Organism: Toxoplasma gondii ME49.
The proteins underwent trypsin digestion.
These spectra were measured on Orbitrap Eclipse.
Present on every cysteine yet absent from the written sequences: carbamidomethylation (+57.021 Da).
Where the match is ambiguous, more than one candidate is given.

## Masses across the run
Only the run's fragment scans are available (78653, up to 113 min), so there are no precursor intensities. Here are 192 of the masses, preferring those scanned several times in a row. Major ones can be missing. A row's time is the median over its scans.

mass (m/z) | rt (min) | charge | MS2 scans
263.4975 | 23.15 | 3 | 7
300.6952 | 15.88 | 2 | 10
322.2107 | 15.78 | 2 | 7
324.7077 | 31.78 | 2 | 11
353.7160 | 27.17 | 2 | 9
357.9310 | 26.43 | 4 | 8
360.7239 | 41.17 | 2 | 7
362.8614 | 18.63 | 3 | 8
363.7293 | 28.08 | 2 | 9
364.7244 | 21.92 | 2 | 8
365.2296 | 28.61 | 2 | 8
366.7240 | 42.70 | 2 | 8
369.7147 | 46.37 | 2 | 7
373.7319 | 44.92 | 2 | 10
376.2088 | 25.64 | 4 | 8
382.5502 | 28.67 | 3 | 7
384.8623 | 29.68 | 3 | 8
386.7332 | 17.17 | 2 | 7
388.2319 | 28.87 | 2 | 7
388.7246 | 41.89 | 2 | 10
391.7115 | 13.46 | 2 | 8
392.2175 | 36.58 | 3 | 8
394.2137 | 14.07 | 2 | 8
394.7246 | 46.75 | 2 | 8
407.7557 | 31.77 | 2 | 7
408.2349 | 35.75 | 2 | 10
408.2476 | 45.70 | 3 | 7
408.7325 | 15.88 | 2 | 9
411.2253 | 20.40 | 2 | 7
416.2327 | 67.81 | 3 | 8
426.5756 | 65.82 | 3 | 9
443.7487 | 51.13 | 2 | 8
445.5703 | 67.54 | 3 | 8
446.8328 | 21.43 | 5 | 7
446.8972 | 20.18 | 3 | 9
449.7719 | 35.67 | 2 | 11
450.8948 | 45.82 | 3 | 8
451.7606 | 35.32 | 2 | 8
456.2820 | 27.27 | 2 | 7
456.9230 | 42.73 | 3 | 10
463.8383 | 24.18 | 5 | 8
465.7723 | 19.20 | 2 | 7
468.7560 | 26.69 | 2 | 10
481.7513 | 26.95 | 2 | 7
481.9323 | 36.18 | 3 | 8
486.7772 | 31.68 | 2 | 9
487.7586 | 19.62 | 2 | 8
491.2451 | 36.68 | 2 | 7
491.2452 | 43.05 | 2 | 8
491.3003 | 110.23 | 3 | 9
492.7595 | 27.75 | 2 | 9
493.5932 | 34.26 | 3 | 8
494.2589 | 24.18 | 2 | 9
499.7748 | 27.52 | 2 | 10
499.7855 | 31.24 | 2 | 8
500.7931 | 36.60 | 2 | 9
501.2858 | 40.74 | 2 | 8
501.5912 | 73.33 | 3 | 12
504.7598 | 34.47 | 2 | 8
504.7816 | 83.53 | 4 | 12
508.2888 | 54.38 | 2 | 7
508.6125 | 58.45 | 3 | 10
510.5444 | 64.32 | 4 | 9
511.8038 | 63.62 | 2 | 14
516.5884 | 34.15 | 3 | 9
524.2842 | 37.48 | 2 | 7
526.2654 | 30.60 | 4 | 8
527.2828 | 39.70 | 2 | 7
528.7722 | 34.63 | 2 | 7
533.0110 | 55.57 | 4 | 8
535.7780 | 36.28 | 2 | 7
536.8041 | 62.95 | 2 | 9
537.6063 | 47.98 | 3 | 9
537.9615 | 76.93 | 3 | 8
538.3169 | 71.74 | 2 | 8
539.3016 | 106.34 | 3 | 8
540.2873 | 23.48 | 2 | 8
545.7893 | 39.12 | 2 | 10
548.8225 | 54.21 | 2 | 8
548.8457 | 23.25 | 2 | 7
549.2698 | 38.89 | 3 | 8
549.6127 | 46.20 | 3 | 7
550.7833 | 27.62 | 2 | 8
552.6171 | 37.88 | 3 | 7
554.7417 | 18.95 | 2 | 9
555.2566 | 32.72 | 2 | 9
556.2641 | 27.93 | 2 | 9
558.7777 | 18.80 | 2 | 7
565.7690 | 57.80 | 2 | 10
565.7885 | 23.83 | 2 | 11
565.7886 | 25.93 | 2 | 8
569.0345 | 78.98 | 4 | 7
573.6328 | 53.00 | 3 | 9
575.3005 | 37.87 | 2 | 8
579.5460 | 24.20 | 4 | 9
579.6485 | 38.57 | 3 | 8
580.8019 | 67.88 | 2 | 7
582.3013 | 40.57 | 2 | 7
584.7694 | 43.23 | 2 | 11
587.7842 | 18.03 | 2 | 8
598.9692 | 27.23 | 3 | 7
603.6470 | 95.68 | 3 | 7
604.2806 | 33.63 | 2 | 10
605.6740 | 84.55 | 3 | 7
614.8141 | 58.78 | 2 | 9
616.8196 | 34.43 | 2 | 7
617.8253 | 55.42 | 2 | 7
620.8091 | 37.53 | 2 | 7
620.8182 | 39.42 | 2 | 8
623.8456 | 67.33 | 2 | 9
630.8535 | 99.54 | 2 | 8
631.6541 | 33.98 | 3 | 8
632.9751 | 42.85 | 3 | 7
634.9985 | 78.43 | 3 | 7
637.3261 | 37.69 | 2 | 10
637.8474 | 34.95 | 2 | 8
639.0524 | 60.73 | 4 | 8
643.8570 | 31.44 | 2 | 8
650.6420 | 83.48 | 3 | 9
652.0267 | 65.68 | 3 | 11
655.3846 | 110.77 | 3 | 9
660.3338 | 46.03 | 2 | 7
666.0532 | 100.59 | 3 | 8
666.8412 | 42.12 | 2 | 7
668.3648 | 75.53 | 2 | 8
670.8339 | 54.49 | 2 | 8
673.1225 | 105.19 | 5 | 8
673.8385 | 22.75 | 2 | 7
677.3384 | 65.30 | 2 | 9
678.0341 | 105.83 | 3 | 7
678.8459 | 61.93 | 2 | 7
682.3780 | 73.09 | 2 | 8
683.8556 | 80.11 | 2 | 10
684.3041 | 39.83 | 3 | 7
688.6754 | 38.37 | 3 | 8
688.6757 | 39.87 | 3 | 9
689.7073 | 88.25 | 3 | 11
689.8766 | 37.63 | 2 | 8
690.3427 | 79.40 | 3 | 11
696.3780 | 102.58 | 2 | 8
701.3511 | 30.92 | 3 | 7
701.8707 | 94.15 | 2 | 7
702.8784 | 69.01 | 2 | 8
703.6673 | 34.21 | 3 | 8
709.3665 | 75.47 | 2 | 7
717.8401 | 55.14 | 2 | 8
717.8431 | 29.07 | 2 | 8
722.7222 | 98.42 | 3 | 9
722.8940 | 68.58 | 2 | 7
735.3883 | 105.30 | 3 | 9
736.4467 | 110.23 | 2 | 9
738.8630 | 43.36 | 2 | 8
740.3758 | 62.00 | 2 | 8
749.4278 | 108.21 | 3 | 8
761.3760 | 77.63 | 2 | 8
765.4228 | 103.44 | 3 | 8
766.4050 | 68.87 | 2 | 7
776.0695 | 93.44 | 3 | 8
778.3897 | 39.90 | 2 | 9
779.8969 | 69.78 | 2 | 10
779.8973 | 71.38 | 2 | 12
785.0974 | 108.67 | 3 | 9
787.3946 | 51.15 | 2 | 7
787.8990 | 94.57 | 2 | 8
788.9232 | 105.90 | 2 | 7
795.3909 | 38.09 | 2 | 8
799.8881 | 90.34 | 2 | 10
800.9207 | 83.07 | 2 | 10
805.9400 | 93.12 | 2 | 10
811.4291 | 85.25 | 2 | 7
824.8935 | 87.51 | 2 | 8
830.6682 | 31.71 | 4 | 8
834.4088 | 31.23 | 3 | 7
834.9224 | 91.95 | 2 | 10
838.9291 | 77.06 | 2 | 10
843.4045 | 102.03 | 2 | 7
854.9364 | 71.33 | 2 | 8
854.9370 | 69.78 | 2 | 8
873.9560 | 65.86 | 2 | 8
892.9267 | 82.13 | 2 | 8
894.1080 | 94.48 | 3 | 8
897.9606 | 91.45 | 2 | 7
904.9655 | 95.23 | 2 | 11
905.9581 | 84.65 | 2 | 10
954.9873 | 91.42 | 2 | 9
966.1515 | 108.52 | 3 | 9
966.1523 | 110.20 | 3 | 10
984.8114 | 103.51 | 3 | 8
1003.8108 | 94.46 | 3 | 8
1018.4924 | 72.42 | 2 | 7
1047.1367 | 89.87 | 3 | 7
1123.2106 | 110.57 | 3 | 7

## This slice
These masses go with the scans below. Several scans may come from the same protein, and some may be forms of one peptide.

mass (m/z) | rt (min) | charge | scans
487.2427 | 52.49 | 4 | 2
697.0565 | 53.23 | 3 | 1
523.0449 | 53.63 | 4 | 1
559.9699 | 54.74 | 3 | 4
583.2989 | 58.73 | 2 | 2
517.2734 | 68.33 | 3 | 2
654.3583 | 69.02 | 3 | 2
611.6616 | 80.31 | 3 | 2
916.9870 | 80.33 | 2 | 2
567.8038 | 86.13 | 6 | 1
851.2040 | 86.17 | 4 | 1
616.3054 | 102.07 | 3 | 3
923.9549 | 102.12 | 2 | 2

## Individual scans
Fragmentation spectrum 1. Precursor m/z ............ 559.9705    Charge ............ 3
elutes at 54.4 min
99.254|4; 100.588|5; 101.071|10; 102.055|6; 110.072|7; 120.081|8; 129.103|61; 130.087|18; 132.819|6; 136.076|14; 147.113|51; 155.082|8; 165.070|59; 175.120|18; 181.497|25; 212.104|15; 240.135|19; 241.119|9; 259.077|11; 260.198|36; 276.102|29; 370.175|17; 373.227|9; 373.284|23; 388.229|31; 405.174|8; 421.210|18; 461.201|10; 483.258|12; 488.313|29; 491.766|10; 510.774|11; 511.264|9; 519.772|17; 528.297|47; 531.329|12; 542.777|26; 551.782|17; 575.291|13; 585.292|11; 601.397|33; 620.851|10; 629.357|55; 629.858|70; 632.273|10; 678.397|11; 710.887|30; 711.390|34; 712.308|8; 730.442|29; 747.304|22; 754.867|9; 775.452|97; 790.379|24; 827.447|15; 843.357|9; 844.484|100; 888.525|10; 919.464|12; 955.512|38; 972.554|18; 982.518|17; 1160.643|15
Best candidate: KEYPGSQLPFKLDR (confident)
Assignments: y6+ = 775.452; y11++ isotope = 629.858; y11++ = 629.357; y12++ isotope = 711.390; y6++ = 388.229; y12++ = 710.887; b7+ = 790.379; b2-H2O+ = 240.135; y1+ = 175.120; b3+ = 421.210; PGSQ internal = 370.175; y10+ = 1160.643; Imm-Y = 136.076; b5+ = 575.291; y4+ = 531.329; PGSQL internal = 483.258; y5+ = 678.397; Imm-Q = 101.071; PFK internal = 373.227; b2-NH3+ = 241.119; Imm-F = 120.081; Imm-E = 102.055

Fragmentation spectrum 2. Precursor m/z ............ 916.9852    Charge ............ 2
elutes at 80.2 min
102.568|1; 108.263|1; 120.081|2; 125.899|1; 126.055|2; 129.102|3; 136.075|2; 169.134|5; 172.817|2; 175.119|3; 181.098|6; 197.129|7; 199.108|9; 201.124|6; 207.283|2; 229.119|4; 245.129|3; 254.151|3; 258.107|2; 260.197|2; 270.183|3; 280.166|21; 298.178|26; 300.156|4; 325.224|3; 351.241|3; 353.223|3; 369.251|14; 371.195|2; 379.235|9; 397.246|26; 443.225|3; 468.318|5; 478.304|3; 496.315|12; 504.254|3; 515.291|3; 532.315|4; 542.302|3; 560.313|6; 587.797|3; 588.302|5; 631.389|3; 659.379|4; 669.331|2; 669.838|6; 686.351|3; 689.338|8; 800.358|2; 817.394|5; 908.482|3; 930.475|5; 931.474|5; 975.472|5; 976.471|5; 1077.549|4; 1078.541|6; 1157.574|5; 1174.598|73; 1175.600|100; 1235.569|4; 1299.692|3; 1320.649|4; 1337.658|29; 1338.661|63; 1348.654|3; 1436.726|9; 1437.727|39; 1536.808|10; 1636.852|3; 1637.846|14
Best candidate: VPTVVYPFLQGQGQGSR (confident)
Assignments: y11+ isotope = 1175.600; y11+ = 1174.598; y12+ = 1337.658; b4+ = 397.246; b3+ = 298.178; b3-H2O+ = 280.166; a4+ = 369.251; b5+ = 496.315; y13+ = 1436.726; b4-H2O+ = 379.235; PT internal = 199.108; y7+ = 689.338; b2+ = 197.129; TV internal = 201.124; PT-H2O internal = 181.098; PTVVY internal = 560.313; y9+ isotope = 931.474; a2+ = 169.134; y11-NH3+ = 1157.574; y8+ = 817.394; a5+ = 468.318; y9+ = 930.475; y12-NH3+ = 1320.649; y10+ = 1077.549; b6+ = 659.379; y1+ = 175.119; y11++ = 587.797; b5-H2O+ = 478.304; y2-NH3+ = 245.129; y5+ = 504.254; a3+ = 270.183; y15+ = 1636.852; parent-NH3++ = 908.482; y12++ = 669.331; y8-NH3+ = 800.358; Imm-Y = 136.075; Imm-F = 120.081

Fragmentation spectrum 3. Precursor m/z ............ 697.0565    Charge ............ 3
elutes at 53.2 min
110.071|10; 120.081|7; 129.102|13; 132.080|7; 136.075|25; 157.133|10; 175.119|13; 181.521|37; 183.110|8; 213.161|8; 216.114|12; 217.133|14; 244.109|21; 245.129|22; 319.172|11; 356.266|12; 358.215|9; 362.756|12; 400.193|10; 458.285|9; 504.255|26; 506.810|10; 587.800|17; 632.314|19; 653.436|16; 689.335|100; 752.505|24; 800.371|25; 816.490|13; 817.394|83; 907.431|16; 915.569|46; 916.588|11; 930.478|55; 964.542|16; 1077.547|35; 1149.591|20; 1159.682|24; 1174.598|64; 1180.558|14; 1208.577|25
Against scan 2, this peptide measures about 256.19 Da heavier. Recurring here: that scan's y1+, y5+, y7+, y8+, y9+, y10+, y11+ and y11++. Moved by the same mass: that scan's b4+ to 653.436 (b6+ here), b5+ to 752.505 (b7+ here), b6+ to 915.569 (b8+ here).
Best candidate: KKVPTVVYPFLQGQGQGSR (confident)
Assignments: y7+ = 689.335; y8+ = 817.394; y11+ = 1174.598; y9+ = 930.478; b8+ = 915.569; y10+ = 1077.547; y5+ = 504.255; Imm-Y = 136.075; y8-NH3+ = 800.371; b10+ = 1159.682; b7+ = 752.505; PF internal = 245.129; y6+ = 632.314; y11++ = 587.800; b6+ = 653.436; PF-CO internal = 217.133; y1+ = 175.119; b2++ = 129.102; b3+ = 356.266; y3+ = 319.172; b9++ = 506.810; y8-H2O++ = 400.193; PFL internal = 358.215; b8++ = 458.285; Imm-F = 120.081

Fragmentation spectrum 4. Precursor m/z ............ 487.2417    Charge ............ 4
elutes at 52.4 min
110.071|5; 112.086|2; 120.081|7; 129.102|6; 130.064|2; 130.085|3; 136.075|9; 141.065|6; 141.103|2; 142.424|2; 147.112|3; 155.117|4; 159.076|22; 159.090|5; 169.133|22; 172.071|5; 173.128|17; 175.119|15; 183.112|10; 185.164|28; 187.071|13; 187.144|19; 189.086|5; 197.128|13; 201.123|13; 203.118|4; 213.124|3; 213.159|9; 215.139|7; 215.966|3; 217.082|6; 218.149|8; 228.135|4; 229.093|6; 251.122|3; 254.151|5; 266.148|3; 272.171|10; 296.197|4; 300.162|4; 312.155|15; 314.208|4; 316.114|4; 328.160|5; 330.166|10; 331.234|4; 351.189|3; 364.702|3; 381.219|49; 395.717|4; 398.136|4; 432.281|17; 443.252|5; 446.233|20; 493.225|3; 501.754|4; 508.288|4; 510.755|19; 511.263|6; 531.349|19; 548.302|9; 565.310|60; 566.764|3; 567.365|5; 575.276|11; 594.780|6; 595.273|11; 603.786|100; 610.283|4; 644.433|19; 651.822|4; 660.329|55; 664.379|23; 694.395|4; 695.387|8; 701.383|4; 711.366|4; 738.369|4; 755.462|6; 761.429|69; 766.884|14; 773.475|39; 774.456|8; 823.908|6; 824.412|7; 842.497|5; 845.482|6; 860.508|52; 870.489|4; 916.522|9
Best candidate: DALNGGVLGEEYYHRPR (confident)
Assignments: y9++ = 603.786; y10++ = 660.329; a2+ = 159.076; y6++ = 446.233; y7++ = 510.755; y1+ = 175.119; y13++ = 766.884; b2+ = 187.071; y9-NH3++ = 595.273; y8++ = 575.276; y2+ = 272.171; y4-NH3+ = 548.302; Imm-Y = 136.075; y14++ isotope = 824.412; y14++ = 823.908; y9-H2O++ = 594.780; NGG internal = 229.093; NGGV internal = 328.160; Imm-H = 110.071; GEE internal = 316.114; y5-NH3+ = 711.366; b7-NH3+ = 610.283; y7-H2O++ = 501.754; y12++ = 738.369; y8-NH3++ = 566.764; y5++ = 364.702; Imm-R-NH3 = 112.086

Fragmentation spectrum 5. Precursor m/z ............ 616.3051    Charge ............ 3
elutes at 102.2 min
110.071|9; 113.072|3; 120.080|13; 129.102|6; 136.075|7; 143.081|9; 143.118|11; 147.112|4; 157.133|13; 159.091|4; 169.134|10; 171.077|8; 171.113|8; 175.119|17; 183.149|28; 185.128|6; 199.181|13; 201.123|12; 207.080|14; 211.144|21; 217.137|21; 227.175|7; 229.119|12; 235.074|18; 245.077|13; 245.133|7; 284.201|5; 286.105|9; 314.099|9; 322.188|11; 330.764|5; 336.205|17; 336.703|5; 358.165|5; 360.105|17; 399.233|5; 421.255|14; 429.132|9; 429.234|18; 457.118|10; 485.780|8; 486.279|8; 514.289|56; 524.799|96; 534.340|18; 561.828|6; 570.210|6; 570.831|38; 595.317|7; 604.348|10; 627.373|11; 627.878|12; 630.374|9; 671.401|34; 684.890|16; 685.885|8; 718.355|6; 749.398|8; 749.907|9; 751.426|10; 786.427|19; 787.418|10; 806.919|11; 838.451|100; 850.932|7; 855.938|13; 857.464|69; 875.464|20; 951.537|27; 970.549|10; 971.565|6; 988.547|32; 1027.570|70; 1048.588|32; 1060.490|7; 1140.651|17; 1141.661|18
Best candidate: M(+15.99)SDEDLLGIADHLVFR (confident)
Assignments: y9+ = 1027.570; y7+ = 857.464; y9++ = 514.289; y10++ = 570.831; y5+ = 671.401; y6+ = 786.427; y10+ isotope = 1141.661; b2+ = 235.074; y4+ = 534.340; y7++ = 429.234; y10+ = 1140.651; y5++ = 336.205; y1+ = 175.119; DED internal = 360.105; y12++ = 684.890; y3+ = 421.255; a2+ = 207.080; Imm-F = 120.080; IA-CO internal = 157.133; LL-CO internal = 199.181; DE internal = 245.077; DL internal = 229.119; DL-CO internal = 201.123; y11++ isotope = 627.878; LG-CO internal = 143.118; y2+ = 322.188; y14++ = 806.919; y11++ = 627.373; y8+ = 970.549; Imm-H = 110.071; b3-CH4SO+ = 286.105; y13++ isotope = 749.907; LG internal = 171.113; b2-CH4SO+ = 171.077; y8++ isotope = 486.279; y13++ = 749.398; y8++ = 485.780; LL internal = 227.175; y10-H2O++ = 561.828; IA internal = 185.128

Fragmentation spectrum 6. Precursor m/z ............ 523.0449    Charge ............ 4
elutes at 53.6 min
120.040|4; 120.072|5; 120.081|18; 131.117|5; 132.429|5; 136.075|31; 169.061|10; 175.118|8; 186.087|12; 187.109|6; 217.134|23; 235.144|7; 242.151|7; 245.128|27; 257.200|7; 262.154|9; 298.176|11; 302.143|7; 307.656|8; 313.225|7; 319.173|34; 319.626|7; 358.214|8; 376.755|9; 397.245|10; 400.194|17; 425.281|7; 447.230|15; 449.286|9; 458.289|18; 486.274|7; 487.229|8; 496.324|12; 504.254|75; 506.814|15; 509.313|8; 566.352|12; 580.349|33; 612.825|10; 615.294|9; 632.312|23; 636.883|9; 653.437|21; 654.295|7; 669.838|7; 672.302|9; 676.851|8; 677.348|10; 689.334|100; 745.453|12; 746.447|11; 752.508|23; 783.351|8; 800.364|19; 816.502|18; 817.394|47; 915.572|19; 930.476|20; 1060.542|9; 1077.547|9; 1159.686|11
The same neutral mass as scan 3, at another charge and at about the same time. Shared peaks include scan 3's y1+, y3+, y5+, y6+, y7+, y8+, y9+ and y10+.
Best candidate: KKVPTVVYPFLQGQGQGSR (confident)
Assignments: y7+ = 689.334; y5+ = 504.254; y8+ = 817.394; y3+ = 319.173; b10++ = 580.349; Imm-Y = 136.075; y2-NH3+ = 245.128; y6+ = 632.312; b7+ = 752.508; b6+ = 653.437; y9+ = 930.476; y8-NH3+ = 800.364; b8+ = 915.572; b8++ = 458.289; Imm-F = 120.081; y8-H2O++ = 400.194; y4+ = 447.230; b9++ = 506.814; QG internal = 186.087; VPT internal = 298.176; b10+ = 1159.686; VPTV internal = 397.245; y2+ = 262.154; b7++ = 376.755; y10+ = 1077.547; b11++ = 636.883; y6-NH3+ = 615.294; y7-NH3+ = 672.302; b8-H2O++ = 449.286; y5-NH3+ = 487.229; y1+ = 175.118; PFL internal = 358.214; y6-H2O++ = 307.656; PFLQ internal = 486.274; y3-NH3+ = 302.143; b2+ = 257.200; LQ internal = 242.151

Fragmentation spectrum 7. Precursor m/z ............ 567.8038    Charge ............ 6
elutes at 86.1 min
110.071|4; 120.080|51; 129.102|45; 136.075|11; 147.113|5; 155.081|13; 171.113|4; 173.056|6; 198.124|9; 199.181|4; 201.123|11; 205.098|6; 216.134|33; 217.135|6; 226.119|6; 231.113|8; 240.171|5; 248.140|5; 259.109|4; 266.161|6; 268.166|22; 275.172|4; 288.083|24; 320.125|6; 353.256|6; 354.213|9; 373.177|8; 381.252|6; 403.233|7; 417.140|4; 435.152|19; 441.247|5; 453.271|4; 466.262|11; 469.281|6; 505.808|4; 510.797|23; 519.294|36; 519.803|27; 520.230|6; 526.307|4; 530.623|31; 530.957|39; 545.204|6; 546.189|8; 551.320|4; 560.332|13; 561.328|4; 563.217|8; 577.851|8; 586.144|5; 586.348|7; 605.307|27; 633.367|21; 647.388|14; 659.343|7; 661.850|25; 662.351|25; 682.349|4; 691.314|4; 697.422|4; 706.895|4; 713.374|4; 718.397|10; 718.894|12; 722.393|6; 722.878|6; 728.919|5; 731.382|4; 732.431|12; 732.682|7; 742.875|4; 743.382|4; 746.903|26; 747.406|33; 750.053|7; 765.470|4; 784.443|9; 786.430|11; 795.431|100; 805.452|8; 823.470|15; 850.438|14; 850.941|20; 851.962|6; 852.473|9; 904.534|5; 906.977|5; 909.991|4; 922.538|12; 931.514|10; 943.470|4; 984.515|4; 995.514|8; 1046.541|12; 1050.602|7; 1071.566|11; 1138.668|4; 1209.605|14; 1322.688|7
Best candidate: SKPQKPVTATVQFGDDLPGLLYDFHKPFQK (confident)
Assignments: y13++ = 795.431; Imm-F = 120.080; y1-H2O+ = 129.102; y13+++ isotope = 530.957; y4+ = 519.294; b2+ = 216.134; y12++ isotope = 747.406; y13+++ = 530.623; y9++ = 605.307; b10++ = 519.803; y12++ = 746.903; y10++ isotope = 662.351; y10++ = 661.850; GDD internal = 288.083; b10-H2O++ = 510.797; LPG internal = 268.166; b12++ = 633.367; b16++ isotope = 850.941; FGDD internal = 435.152; y5+ = 647.388; b16++ = 850.438; y9+ = 1209.605; b11-H2O++ = 560.332; PG internal = 155.081; y11++ isotope = 718.894; y8+ = 1046.541; VT internal = 201.123; y7++ = 466.262; y13-H2O++ = 786.430; Imm-Y = 136.075; y11++ = 718.397; y7+ = 931.514; KPQ internal = 354.213; b2-H2O+ = 198.124; y6+ = 784.443; y17++ = 995.514; y10+ = 1322.688; PGLLYD internal = 659.343; PQ internal = 226.119; FGD internal = 320.125; y14++ = 851.962; HK internal = 266.161; FG internal = 205.098; GD internal = 173.056; LPGL internal = 381.252; b9++ = 469.281; y1+ = 147.113; b4+ = 441.247; b17++ = 906.977; b7+ = 765.470; b13++ = 706.895; y2+ = 275.172; Imm-H = 110.071; GL internal = 171.113

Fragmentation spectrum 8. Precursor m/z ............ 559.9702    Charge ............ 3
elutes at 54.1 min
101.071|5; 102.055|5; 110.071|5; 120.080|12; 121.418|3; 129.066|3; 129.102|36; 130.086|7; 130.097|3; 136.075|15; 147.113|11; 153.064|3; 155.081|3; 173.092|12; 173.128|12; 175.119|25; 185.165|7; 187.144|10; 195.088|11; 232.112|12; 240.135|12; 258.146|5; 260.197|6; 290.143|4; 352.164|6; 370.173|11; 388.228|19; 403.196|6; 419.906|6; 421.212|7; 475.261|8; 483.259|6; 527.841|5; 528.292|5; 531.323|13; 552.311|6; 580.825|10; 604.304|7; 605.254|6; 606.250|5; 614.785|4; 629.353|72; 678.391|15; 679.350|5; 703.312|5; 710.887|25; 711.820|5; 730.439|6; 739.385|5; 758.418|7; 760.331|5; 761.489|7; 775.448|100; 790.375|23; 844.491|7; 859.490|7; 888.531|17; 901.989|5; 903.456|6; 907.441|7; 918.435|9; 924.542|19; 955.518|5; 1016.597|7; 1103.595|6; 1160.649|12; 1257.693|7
The same precursor as scan 1 and at about the same time. The peaks in common include scan 1's y1+, y4+, y5+, y6+, y6++, y10+, y11++ and y12++.
Best candidate: KEYPGSQLPFKLDR (confident)
Assignments: y6+ = 775.448; y11++ = 629.353; y1+ = 175.119; y12++ = 710.887; b7+ = 790.375; y6++ = 388.228; y7+ = 888.531; Imm-Y = 136.075; y5+ = 678.391; y4+ = 531.323; Imm-F = 120.080; y10+ = 1160.649; b2-H2O+ = 240.135; PGSQ internal = 370.173; y10++ = 580.825; b3+ = 421.212; y6-NH3+ = 758.418; y11+ = 1257.693; y8+ = 1016.597; y11+++ = 419.906; b8+ = 903.456; y9++ = 552.311; PGSQL internal = 483.259; b3-H2O+ = 403.196; Imm-Q = 101.071; b2+ = 258.146; Imm-E = 102.055; y2+ = 290.143; PG internal = 155.081

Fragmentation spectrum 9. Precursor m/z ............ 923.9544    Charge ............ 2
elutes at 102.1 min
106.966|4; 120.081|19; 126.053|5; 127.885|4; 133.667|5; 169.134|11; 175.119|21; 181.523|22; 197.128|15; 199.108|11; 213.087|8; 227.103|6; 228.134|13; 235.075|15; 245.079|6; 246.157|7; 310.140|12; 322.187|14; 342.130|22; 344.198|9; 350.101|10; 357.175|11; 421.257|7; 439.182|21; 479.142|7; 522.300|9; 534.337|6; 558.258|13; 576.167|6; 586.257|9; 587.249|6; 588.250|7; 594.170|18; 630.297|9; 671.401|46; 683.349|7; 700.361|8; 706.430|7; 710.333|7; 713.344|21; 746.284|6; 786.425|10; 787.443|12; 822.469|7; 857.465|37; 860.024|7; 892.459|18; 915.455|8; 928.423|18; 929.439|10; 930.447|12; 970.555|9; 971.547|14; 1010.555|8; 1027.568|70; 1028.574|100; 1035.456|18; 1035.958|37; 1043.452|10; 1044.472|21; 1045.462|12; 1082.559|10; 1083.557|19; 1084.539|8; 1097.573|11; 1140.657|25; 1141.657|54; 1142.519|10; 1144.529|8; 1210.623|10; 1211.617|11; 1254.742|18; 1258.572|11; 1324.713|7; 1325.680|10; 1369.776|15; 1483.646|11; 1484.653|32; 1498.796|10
Same neutral mass as scan 5, in a different charge state and at about the same time. The peaks in common include that scan's y3+, y4+, y5+, y6+, y7+, y8+, y9+ and y10+.
Best candidate: M(+15.99)SDEDLLGIADHLVFR (confident)
Assignments: y9+ = 1027.568; y5+ = 671.401; y7+ = 857.465; y10+ = 1140.657; y1+ = 175.119; Imm-F = 120.081; b5+ = 594.170; b2+ = 235.075; y2+ = 322.187; GIAD internal = 357.175; b3+ = 350.101; y6+ = 786.425; y8+ = 970.555; y9-NH3+ = 1010.555; y3+ = 421.257; b4+ = 479.142; b5-H2O+ = 576.167; y4+ = 534.337

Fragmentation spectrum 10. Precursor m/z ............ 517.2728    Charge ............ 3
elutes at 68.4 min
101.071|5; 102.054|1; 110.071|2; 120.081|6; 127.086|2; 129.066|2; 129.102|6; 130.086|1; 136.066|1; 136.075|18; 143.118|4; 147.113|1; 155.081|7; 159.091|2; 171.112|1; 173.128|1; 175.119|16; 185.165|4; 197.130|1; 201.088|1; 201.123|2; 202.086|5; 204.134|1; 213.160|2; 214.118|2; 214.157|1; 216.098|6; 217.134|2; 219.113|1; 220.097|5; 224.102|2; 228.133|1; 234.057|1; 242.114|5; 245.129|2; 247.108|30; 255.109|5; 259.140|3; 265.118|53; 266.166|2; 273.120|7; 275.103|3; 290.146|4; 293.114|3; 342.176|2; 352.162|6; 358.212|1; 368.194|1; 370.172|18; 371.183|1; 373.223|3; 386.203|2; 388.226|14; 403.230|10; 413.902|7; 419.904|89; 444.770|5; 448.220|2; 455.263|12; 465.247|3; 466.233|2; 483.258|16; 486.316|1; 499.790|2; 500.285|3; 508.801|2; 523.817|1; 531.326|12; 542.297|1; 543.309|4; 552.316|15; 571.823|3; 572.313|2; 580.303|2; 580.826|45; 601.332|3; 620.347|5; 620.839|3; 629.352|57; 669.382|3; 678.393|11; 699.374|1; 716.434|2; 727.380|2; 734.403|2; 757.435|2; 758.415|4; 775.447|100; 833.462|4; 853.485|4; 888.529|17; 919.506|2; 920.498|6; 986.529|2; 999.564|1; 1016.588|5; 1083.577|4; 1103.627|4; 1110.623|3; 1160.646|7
Against scan 8, the neutral mass is about 128.09 Da lighter. Shared peaks include that scan's y6++, y7+, y8+, y9++, y10+, y10++, y11++ and y11+++. Shifted by that mass: scan 8's b3+ to 293.114 (b2+ here).
Best candidate: EYPGSQLPFKLDR (confident)
Assignments: y6+ = 775.447; y11+++ = 419.904; y11++ = 629.352; a2+ = 265.118; y10++ = 580.826; PGSQ internal = 370.172; Imm-Y = 136.075; y7+ = 888.529; PGSQL internal = 483.258; y1+ = 175.119; y9++ = 552.316; y6++ = 388.226; y4+ = 531.326; y5+ = 678.393; y3+ = 403.230; y2-NH3+ = 273.120; y10+ = 1160.646; PG internal = 155.081; Imm-F = 120.081; SQ internal = 216.098; PGS internal = 242.114; y8+ = 1016.588; y11-H2O++ = 620.347; Imm-Q = 101.071; y7++ = 444.770; y6-NH3+ = 758.415; y9+ = 1103.627; y9-H2O++ = 543.309; y2+ = 290.146; PFK internal = 373.223; b2-H2O+ = 275.103; b2+ = 293.114; y8-NH3++ = 500.285; y10-H2O++ = 571.823; y11-NH3++ = 620.839; PFKLD internal = 601.332; PF-CO internal = 217.134; y4++ = 266.166; PG-CO internal = 127.086; y3-NH3+ = 386.203; PF internal = 245.129; y10-NH3++ = 572.313; y8-H2O++ = 499.790; y6-H2O+ = 757.435; y8++ = 508.801; PGS-H2O internal = 224.102; y8-NH3+ = 999.564; LPF internal = 358.212; a1+ = 102.054

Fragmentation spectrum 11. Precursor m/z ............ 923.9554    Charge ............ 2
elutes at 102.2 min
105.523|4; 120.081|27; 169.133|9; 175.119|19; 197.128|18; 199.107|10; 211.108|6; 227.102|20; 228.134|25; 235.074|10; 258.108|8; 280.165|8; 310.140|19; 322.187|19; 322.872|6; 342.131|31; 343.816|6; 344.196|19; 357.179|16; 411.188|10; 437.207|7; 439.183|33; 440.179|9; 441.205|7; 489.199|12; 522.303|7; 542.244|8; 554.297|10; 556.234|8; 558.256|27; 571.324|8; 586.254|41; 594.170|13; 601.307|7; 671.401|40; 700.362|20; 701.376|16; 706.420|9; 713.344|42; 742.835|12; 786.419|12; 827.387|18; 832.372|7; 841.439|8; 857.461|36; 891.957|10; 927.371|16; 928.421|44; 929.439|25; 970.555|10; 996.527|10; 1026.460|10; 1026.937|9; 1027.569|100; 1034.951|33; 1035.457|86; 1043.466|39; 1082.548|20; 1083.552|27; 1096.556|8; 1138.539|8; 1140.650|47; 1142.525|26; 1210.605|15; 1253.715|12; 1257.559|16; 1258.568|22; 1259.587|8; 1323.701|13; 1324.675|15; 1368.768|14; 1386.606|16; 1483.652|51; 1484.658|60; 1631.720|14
Same precursor as scan 9 and at about the same time. Shared peaks include that scan's y1+, y2+, y5+, y6+, y7+, y8+, y9+ and y10+.
Best candidate: M(+15.99)SDEDLLGIADHLVFR (confident)
Assignments: y9+ = 1027.569; y10+ = 1140.650; y5+ = 671.401; b10-H2O+ = 1043.466; y7+ = 857.461; Imm-F = 120.081; y2+ = 322.187; y1+ = 175.119; GIAD internal = 357.179; y12+ = 1368.768; b5+ = 594.170; y6+ = 786.419; parent-CH4SO++ = 891.957; y8+ = 970.555; b2+ = 235.074

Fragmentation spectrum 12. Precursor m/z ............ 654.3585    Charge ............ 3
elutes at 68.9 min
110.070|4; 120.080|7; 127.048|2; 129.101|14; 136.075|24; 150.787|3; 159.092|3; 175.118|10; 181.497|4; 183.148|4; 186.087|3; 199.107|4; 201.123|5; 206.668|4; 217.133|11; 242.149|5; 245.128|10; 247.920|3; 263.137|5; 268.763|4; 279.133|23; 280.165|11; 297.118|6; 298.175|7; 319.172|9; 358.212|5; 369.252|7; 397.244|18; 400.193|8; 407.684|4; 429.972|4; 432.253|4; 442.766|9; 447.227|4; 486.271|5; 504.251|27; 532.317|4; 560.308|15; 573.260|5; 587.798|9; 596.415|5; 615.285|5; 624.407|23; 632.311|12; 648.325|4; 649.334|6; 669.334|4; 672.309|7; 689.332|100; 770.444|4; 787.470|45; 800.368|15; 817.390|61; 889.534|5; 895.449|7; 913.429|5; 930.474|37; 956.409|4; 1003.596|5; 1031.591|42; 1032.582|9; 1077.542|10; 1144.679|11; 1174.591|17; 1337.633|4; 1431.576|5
Compared with scan 3, the neutral mass is about 128.09 Da lighter. The peaks in common include that scan's y5+, y6+, y7+, y8+, y9+, y10+, y11+ and y11++. Moved by the same mass, divided by the ion's charge: that scan's b7+ to 624.407 (b6+ here), b8+ to 787.470 (b7+ here), b9++ to 442.766 (b8++ here), b10+ to 1031.591 (b9+ here).
Best candidate: KVPTVVYPFLQGQGQGSR (confident)
Assignments: y7+ = 689.332; y8+ = 817.390; b7+ = 787.470; b9+ = 1031.591; y9+ = 930.474; y5+ = 504.251; Imm-Y = 136.075; b6+ = 624.407; VPTV internal = 397.244; y11+ = 1174.591; y8-NH3+ = 800.368; PTVVY internal = 560.308; y6+ = 632.311; PF-CO internal = 217.133; VPT-H2O internal = 280.165; b10+ = 1144.679; PF internal = 245.128; y10+ = 1077.542; y1+ = 175.118; y3+ = 319.172; y11++ = 587.798; b8++ = 442.766; y8-H2O++ = 400.193; VPT internal = 298.175; y7-NH3+ = 672.309; Imm-F = 120.080; PFLQ internal = 486.271; a6+ = 596.415; a9+ = 1003.596; TV internal = 201.123; VY internal = 263.137; LQ internal = 242.149; PFL internal = 358.212; y6-NH3+ = 615.285; y12++ = 669.334; b7-NH3+ = 770.444; y4+ = 447.227; PT internal = 199.107; QG internal = 186.087

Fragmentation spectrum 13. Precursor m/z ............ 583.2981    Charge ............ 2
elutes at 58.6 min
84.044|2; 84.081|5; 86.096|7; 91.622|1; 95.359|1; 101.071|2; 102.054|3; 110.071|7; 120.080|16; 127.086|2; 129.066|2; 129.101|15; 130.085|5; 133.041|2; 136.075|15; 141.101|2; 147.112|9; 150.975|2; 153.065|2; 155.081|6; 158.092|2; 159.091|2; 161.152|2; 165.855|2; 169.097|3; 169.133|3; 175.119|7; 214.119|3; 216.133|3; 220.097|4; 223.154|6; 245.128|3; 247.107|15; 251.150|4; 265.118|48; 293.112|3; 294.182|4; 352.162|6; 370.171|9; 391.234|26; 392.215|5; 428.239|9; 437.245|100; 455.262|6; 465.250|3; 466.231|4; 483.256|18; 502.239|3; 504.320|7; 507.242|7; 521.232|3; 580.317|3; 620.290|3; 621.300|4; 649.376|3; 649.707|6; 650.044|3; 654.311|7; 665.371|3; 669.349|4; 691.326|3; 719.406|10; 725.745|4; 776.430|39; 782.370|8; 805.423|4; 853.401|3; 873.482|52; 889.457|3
Relative to scan 10, the neutral mass is about 384.21 Da lighter. Recurring here: that scan's b2+. Shifted by that mass: scan 10's y4+ to 147.112 (y1+ here), y5+ to 294.182 (y2+ here), y6+ to 391.234 (y3+ here), y7+ to 504.320 (y4+ here), y9+ to 719.406 (y6+ here).
Best candidate: EYPGSQLPFK (confident)
Assignments: y8++ = 437.245; y8+ = 873.482; a2+ = 265.118; y7+ = 776.430; y3+ = 391.234; PGSQL internal = 483.256; Imm-F = 120.080; Imm-Y = 136.075; y1-H2O+ = 129.101; y6+ = 719.406; y1+ = 147.112; PGSQ internal = 370.171; y8-H2O++ = 428.239; y4+ = 504.320; Imm-L/I = 86.096; PG internal = 155.081; y1-NH3+ = 130.085; Imm-K-NH3 = 84.081; y2+ = 294.182; b2+ = 293.112; PF internal = 245.128; a1+ = 102.054; Imm-Q = 101.071; PG-CO internal = 127.086; Imm-E-H2O = 84.044

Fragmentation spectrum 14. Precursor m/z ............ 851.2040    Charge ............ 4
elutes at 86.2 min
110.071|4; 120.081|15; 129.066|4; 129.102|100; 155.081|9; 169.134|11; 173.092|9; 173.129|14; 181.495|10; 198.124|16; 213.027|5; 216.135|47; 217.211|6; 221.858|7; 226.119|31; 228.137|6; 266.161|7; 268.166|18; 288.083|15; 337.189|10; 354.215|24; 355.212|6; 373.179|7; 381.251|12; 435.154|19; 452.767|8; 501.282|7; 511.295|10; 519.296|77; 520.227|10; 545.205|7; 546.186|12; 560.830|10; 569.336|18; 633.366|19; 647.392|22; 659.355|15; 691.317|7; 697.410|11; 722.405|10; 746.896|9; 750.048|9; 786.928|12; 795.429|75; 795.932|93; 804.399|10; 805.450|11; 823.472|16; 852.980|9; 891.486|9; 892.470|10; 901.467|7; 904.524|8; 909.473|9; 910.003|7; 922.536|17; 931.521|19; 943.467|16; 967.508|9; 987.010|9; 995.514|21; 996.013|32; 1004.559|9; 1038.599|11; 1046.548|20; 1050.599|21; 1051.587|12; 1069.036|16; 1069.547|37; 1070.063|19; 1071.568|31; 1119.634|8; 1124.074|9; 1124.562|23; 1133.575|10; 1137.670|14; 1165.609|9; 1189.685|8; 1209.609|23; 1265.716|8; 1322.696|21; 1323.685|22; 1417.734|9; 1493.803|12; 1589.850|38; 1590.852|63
Same neutral mass as scan 7, at another charge and at about the same time. The peaks in common include that scan's y5+, y7+, y8+, y9+, y10+, y12++, y13++ and y17++.
Best candidate: SKPQKPVTATVQFGDDLPGLLYDFHKPFQK (confident)
Assignments: y1-H2O+ = 129.102; y13++ isotope = 795.932; y4+ = 519.296; y13++ = 795.429; y13+ isotope = 1590.852; b2+ = 216.135; y13+ = 1589.850; y18++ isotope = 1069.547; y17++ isotope = 996.013; KPQ internal = 354.215; y19-NH3++ = 1124.562; y9+ = 1209.609; y5+ = 647.392; y10+ = 1322.696; y17++ = 995.514; y8+ = 1046.548; y7+ = 931.521; FGDD internal = 435.154; b12++ = 633.366; b5+ = 569.336; LPG internal = 268.166; y18++ = 1069.036; b2-H2O+ = 198.124; GDD internal = 288.083; Imm-F = 120.081; b11+ = 1137.670; LPGL internal = 381.251; y13-NH3++ = 786.928; b10+ = 1038.599; b11-NH3++ = 560.830; b10-NH3++ = 511.295; y15++ = 909.473; y17-NH3++ = 987.010; y12++ = 746.896; y19-H2O++ = 1124.074; b12+ = 1265.716; b11-H2O+ = 1119.634; y4-H2O+ = 501.282; Imm-H = 110.071

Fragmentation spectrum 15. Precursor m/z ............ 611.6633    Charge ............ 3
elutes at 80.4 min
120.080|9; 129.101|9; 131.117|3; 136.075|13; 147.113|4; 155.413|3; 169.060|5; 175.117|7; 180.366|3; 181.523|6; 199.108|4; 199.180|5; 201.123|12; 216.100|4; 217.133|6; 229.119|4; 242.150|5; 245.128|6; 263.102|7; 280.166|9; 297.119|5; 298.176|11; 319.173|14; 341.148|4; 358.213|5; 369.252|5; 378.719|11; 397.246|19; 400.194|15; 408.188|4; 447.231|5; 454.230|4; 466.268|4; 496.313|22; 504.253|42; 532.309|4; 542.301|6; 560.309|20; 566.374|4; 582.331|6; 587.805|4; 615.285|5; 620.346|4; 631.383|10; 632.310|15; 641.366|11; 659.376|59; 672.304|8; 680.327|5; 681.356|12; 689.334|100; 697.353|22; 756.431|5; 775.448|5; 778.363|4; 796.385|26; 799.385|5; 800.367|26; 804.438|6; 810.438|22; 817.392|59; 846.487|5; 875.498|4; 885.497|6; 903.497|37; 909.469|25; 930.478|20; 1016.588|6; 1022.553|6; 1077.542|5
The same neutral mass as scan 2, in a different charge state and at about the same time. Shared peaks include scan 2's b6+, y1+, y5+, y7+, y8+, y9+, y10+ and y11++.
Best candidate: VPTVVYPFLQGQGQGSR (confident)
Assignments: y7+ = 689.334; b6+ = 659.376; y8+ = 817.392; y5+ = 504.253; b8+ = 903.497; y8-NH3+ = 800.367; b5+ = 496.313; y9+ = 930.478; PTVVY internal = 560.309; b4+ = 397.246; y8-H2O++ = 400.194; y6+ = 632.310; y3+ = 319.173; Imm-Y = 136.075; TV internal = 201.123; b6-H2O+ = 641.366; b3+ = 298.176; a6+ = 631.383; Imm-F = 120.080; b3-H2O+ = 280.166; y7-NH3+ = 672.304; y1+ = 175.117; PF-CO internal = 217.133; PF internal = 245.128; b9+ = 1016.588; LQ internal = 242.150; PFL internal = 358.213; y8-H2O+ = 799.385; y6-NH3+ = 615.285; y4+ = 447.231; b7+ = 756.431; a4+ = 369.252; y10+ = 1077.542; a8+ = 875.498; PT internal = 199.108; y11++ = 587.805

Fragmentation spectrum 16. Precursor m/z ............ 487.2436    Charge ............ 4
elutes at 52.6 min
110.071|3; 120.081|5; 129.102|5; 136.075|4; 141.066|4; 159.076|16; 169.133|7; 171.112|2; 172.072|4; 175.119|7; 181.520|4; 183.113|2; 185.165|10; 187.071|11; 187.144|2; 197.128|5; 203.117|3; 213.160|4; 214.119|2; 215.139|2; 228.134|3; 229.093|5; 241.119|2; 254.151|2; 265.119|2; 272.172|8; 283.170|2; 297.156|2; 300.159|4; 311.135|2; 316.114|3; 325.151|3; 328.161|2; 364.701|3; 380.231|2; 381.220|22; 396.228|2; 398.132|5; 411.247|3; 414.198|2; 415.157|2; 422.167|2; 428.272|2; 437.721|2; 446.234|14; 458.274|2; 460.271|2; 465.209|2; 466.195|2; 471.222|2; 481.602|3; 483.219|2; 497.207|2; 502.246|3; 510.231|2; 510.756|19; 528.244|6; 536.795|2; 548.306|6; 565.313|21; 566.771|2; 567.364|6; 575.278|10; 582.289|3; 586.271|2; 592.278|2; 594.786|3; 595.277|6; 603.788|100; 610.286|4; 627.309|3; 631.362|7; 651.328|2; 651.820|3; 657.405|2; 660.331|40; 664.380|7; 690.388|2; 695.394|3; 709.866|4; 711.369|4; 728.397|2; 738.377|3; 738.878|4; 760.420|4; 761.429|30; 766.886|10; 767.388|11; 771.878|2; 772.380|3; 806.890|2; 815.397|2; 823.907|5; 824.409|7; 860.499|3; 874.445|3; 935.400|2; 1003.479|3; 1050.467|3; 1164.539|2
Same precursor as scan 4 and at about the same time. Shared peaks include scan 4's y6++, y7++, y8++, y9++, y10++, y12++, y13++ and y14++.
Best candidate: DALNGGVLGEEYYHRPR (confident)
Assignments: y9++ = 603.788; y10++ = 660.331; y7++ = 510.756; a2+ = 159.076; y6++ = 446.234; b2+ = 187.071; y13++ isotope = 767.388; y13++ = 766.886; y8++ = 575.278; VL-CO internal = 185.165; y2+ = 272.172; y1+ = 175.119; y14++ isotope = 824.409; y9-NH3++ = 595.277; y4-NH3+ = 548.306; b6+ = 528.244; y14++ = 823.907; NGG internal = 229.093; b3+ = 300.159; Imm-Y = 136.075; y11++ = 709.866; y12++ isotope = 738.878; NG internal = 172.072; y5-NH3+ = 711.369; VL internal = 213.160; b7-NH3+ = 610.286; y10-NH3++ = 651.820; y12++ = 738.377; y6-NH3+ = 874.445; GEE internal = 316.114; y9-H2O++ = 594.786; Imm-H = 110.071; y3-NH3+ = 411.247; y5++ = 364.701; y7-NH3++ = 502.246; b7+ = 627.309; LN internal = 228.134; y7-NH3+ = 1003.479; y14-NH3++ = 815.397; LG internal = 171.112; NGGV internal = 328.161; y5+ = 728.397; y8-NH3++ = 566.771; b4+ = 414.198; y6-NH3++ = 437.721; b5+ = 471.222; GGV internal = 214.119; y10-H2O++ = 651.328; y3+ = 428.272; y4++ = 283.170; b6-H2O+ = 510.231

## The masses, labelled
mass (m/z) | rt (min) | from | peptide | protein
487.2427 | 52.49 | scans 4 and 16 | DALNGGVLGEEYYHRPR | RON8
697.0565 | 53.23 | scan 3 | KKVPTVVYPFLQGQGQGSR | RON8
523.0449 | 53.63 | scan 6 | KKVPTVVYPFLQGQGQGSR | RON8
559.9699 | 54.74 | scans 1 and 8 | KEYPGSQLPFKLDR | RON8
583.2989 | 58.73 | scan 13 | EYPGSQLPFK | RON8
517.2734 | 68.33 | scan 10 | EYPGSQLPFKLDR | RON8
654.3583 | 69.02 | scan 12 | KVPTVVYPFLQGQGQGSR | RON8
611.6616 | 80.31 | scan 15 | VPTVVYPFLQGQGQGSR | RON8
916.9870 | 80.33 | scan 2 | VPTVVYPFLQGQGQGSR | RON8
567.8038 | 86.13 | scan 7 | SKPQKPVTATVQFGDDLPGLLYDFHKPFQK | RON8
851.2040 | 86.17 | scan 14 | SKPQKPVTATVQFGDDLPGLLYDFHKPFQK | RON8
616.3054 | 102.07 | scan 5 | M(+15.99)SDEDLLGIADHLVFR | RON8
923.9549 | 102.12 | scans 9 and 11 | M(+15.99)SDEDLLGIADHLVFR | RON8

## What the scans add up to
- Scans 1, 2, 3, 4, 5, 6, 7, 8, 9, 10, 11, 12, 13, 14, 15 and 16: 9 peptides of Rhoptry neck protein RON8 (RON8, S8F1T4). These scans cover residues 694-759 and 815-844 of its 2980 residues.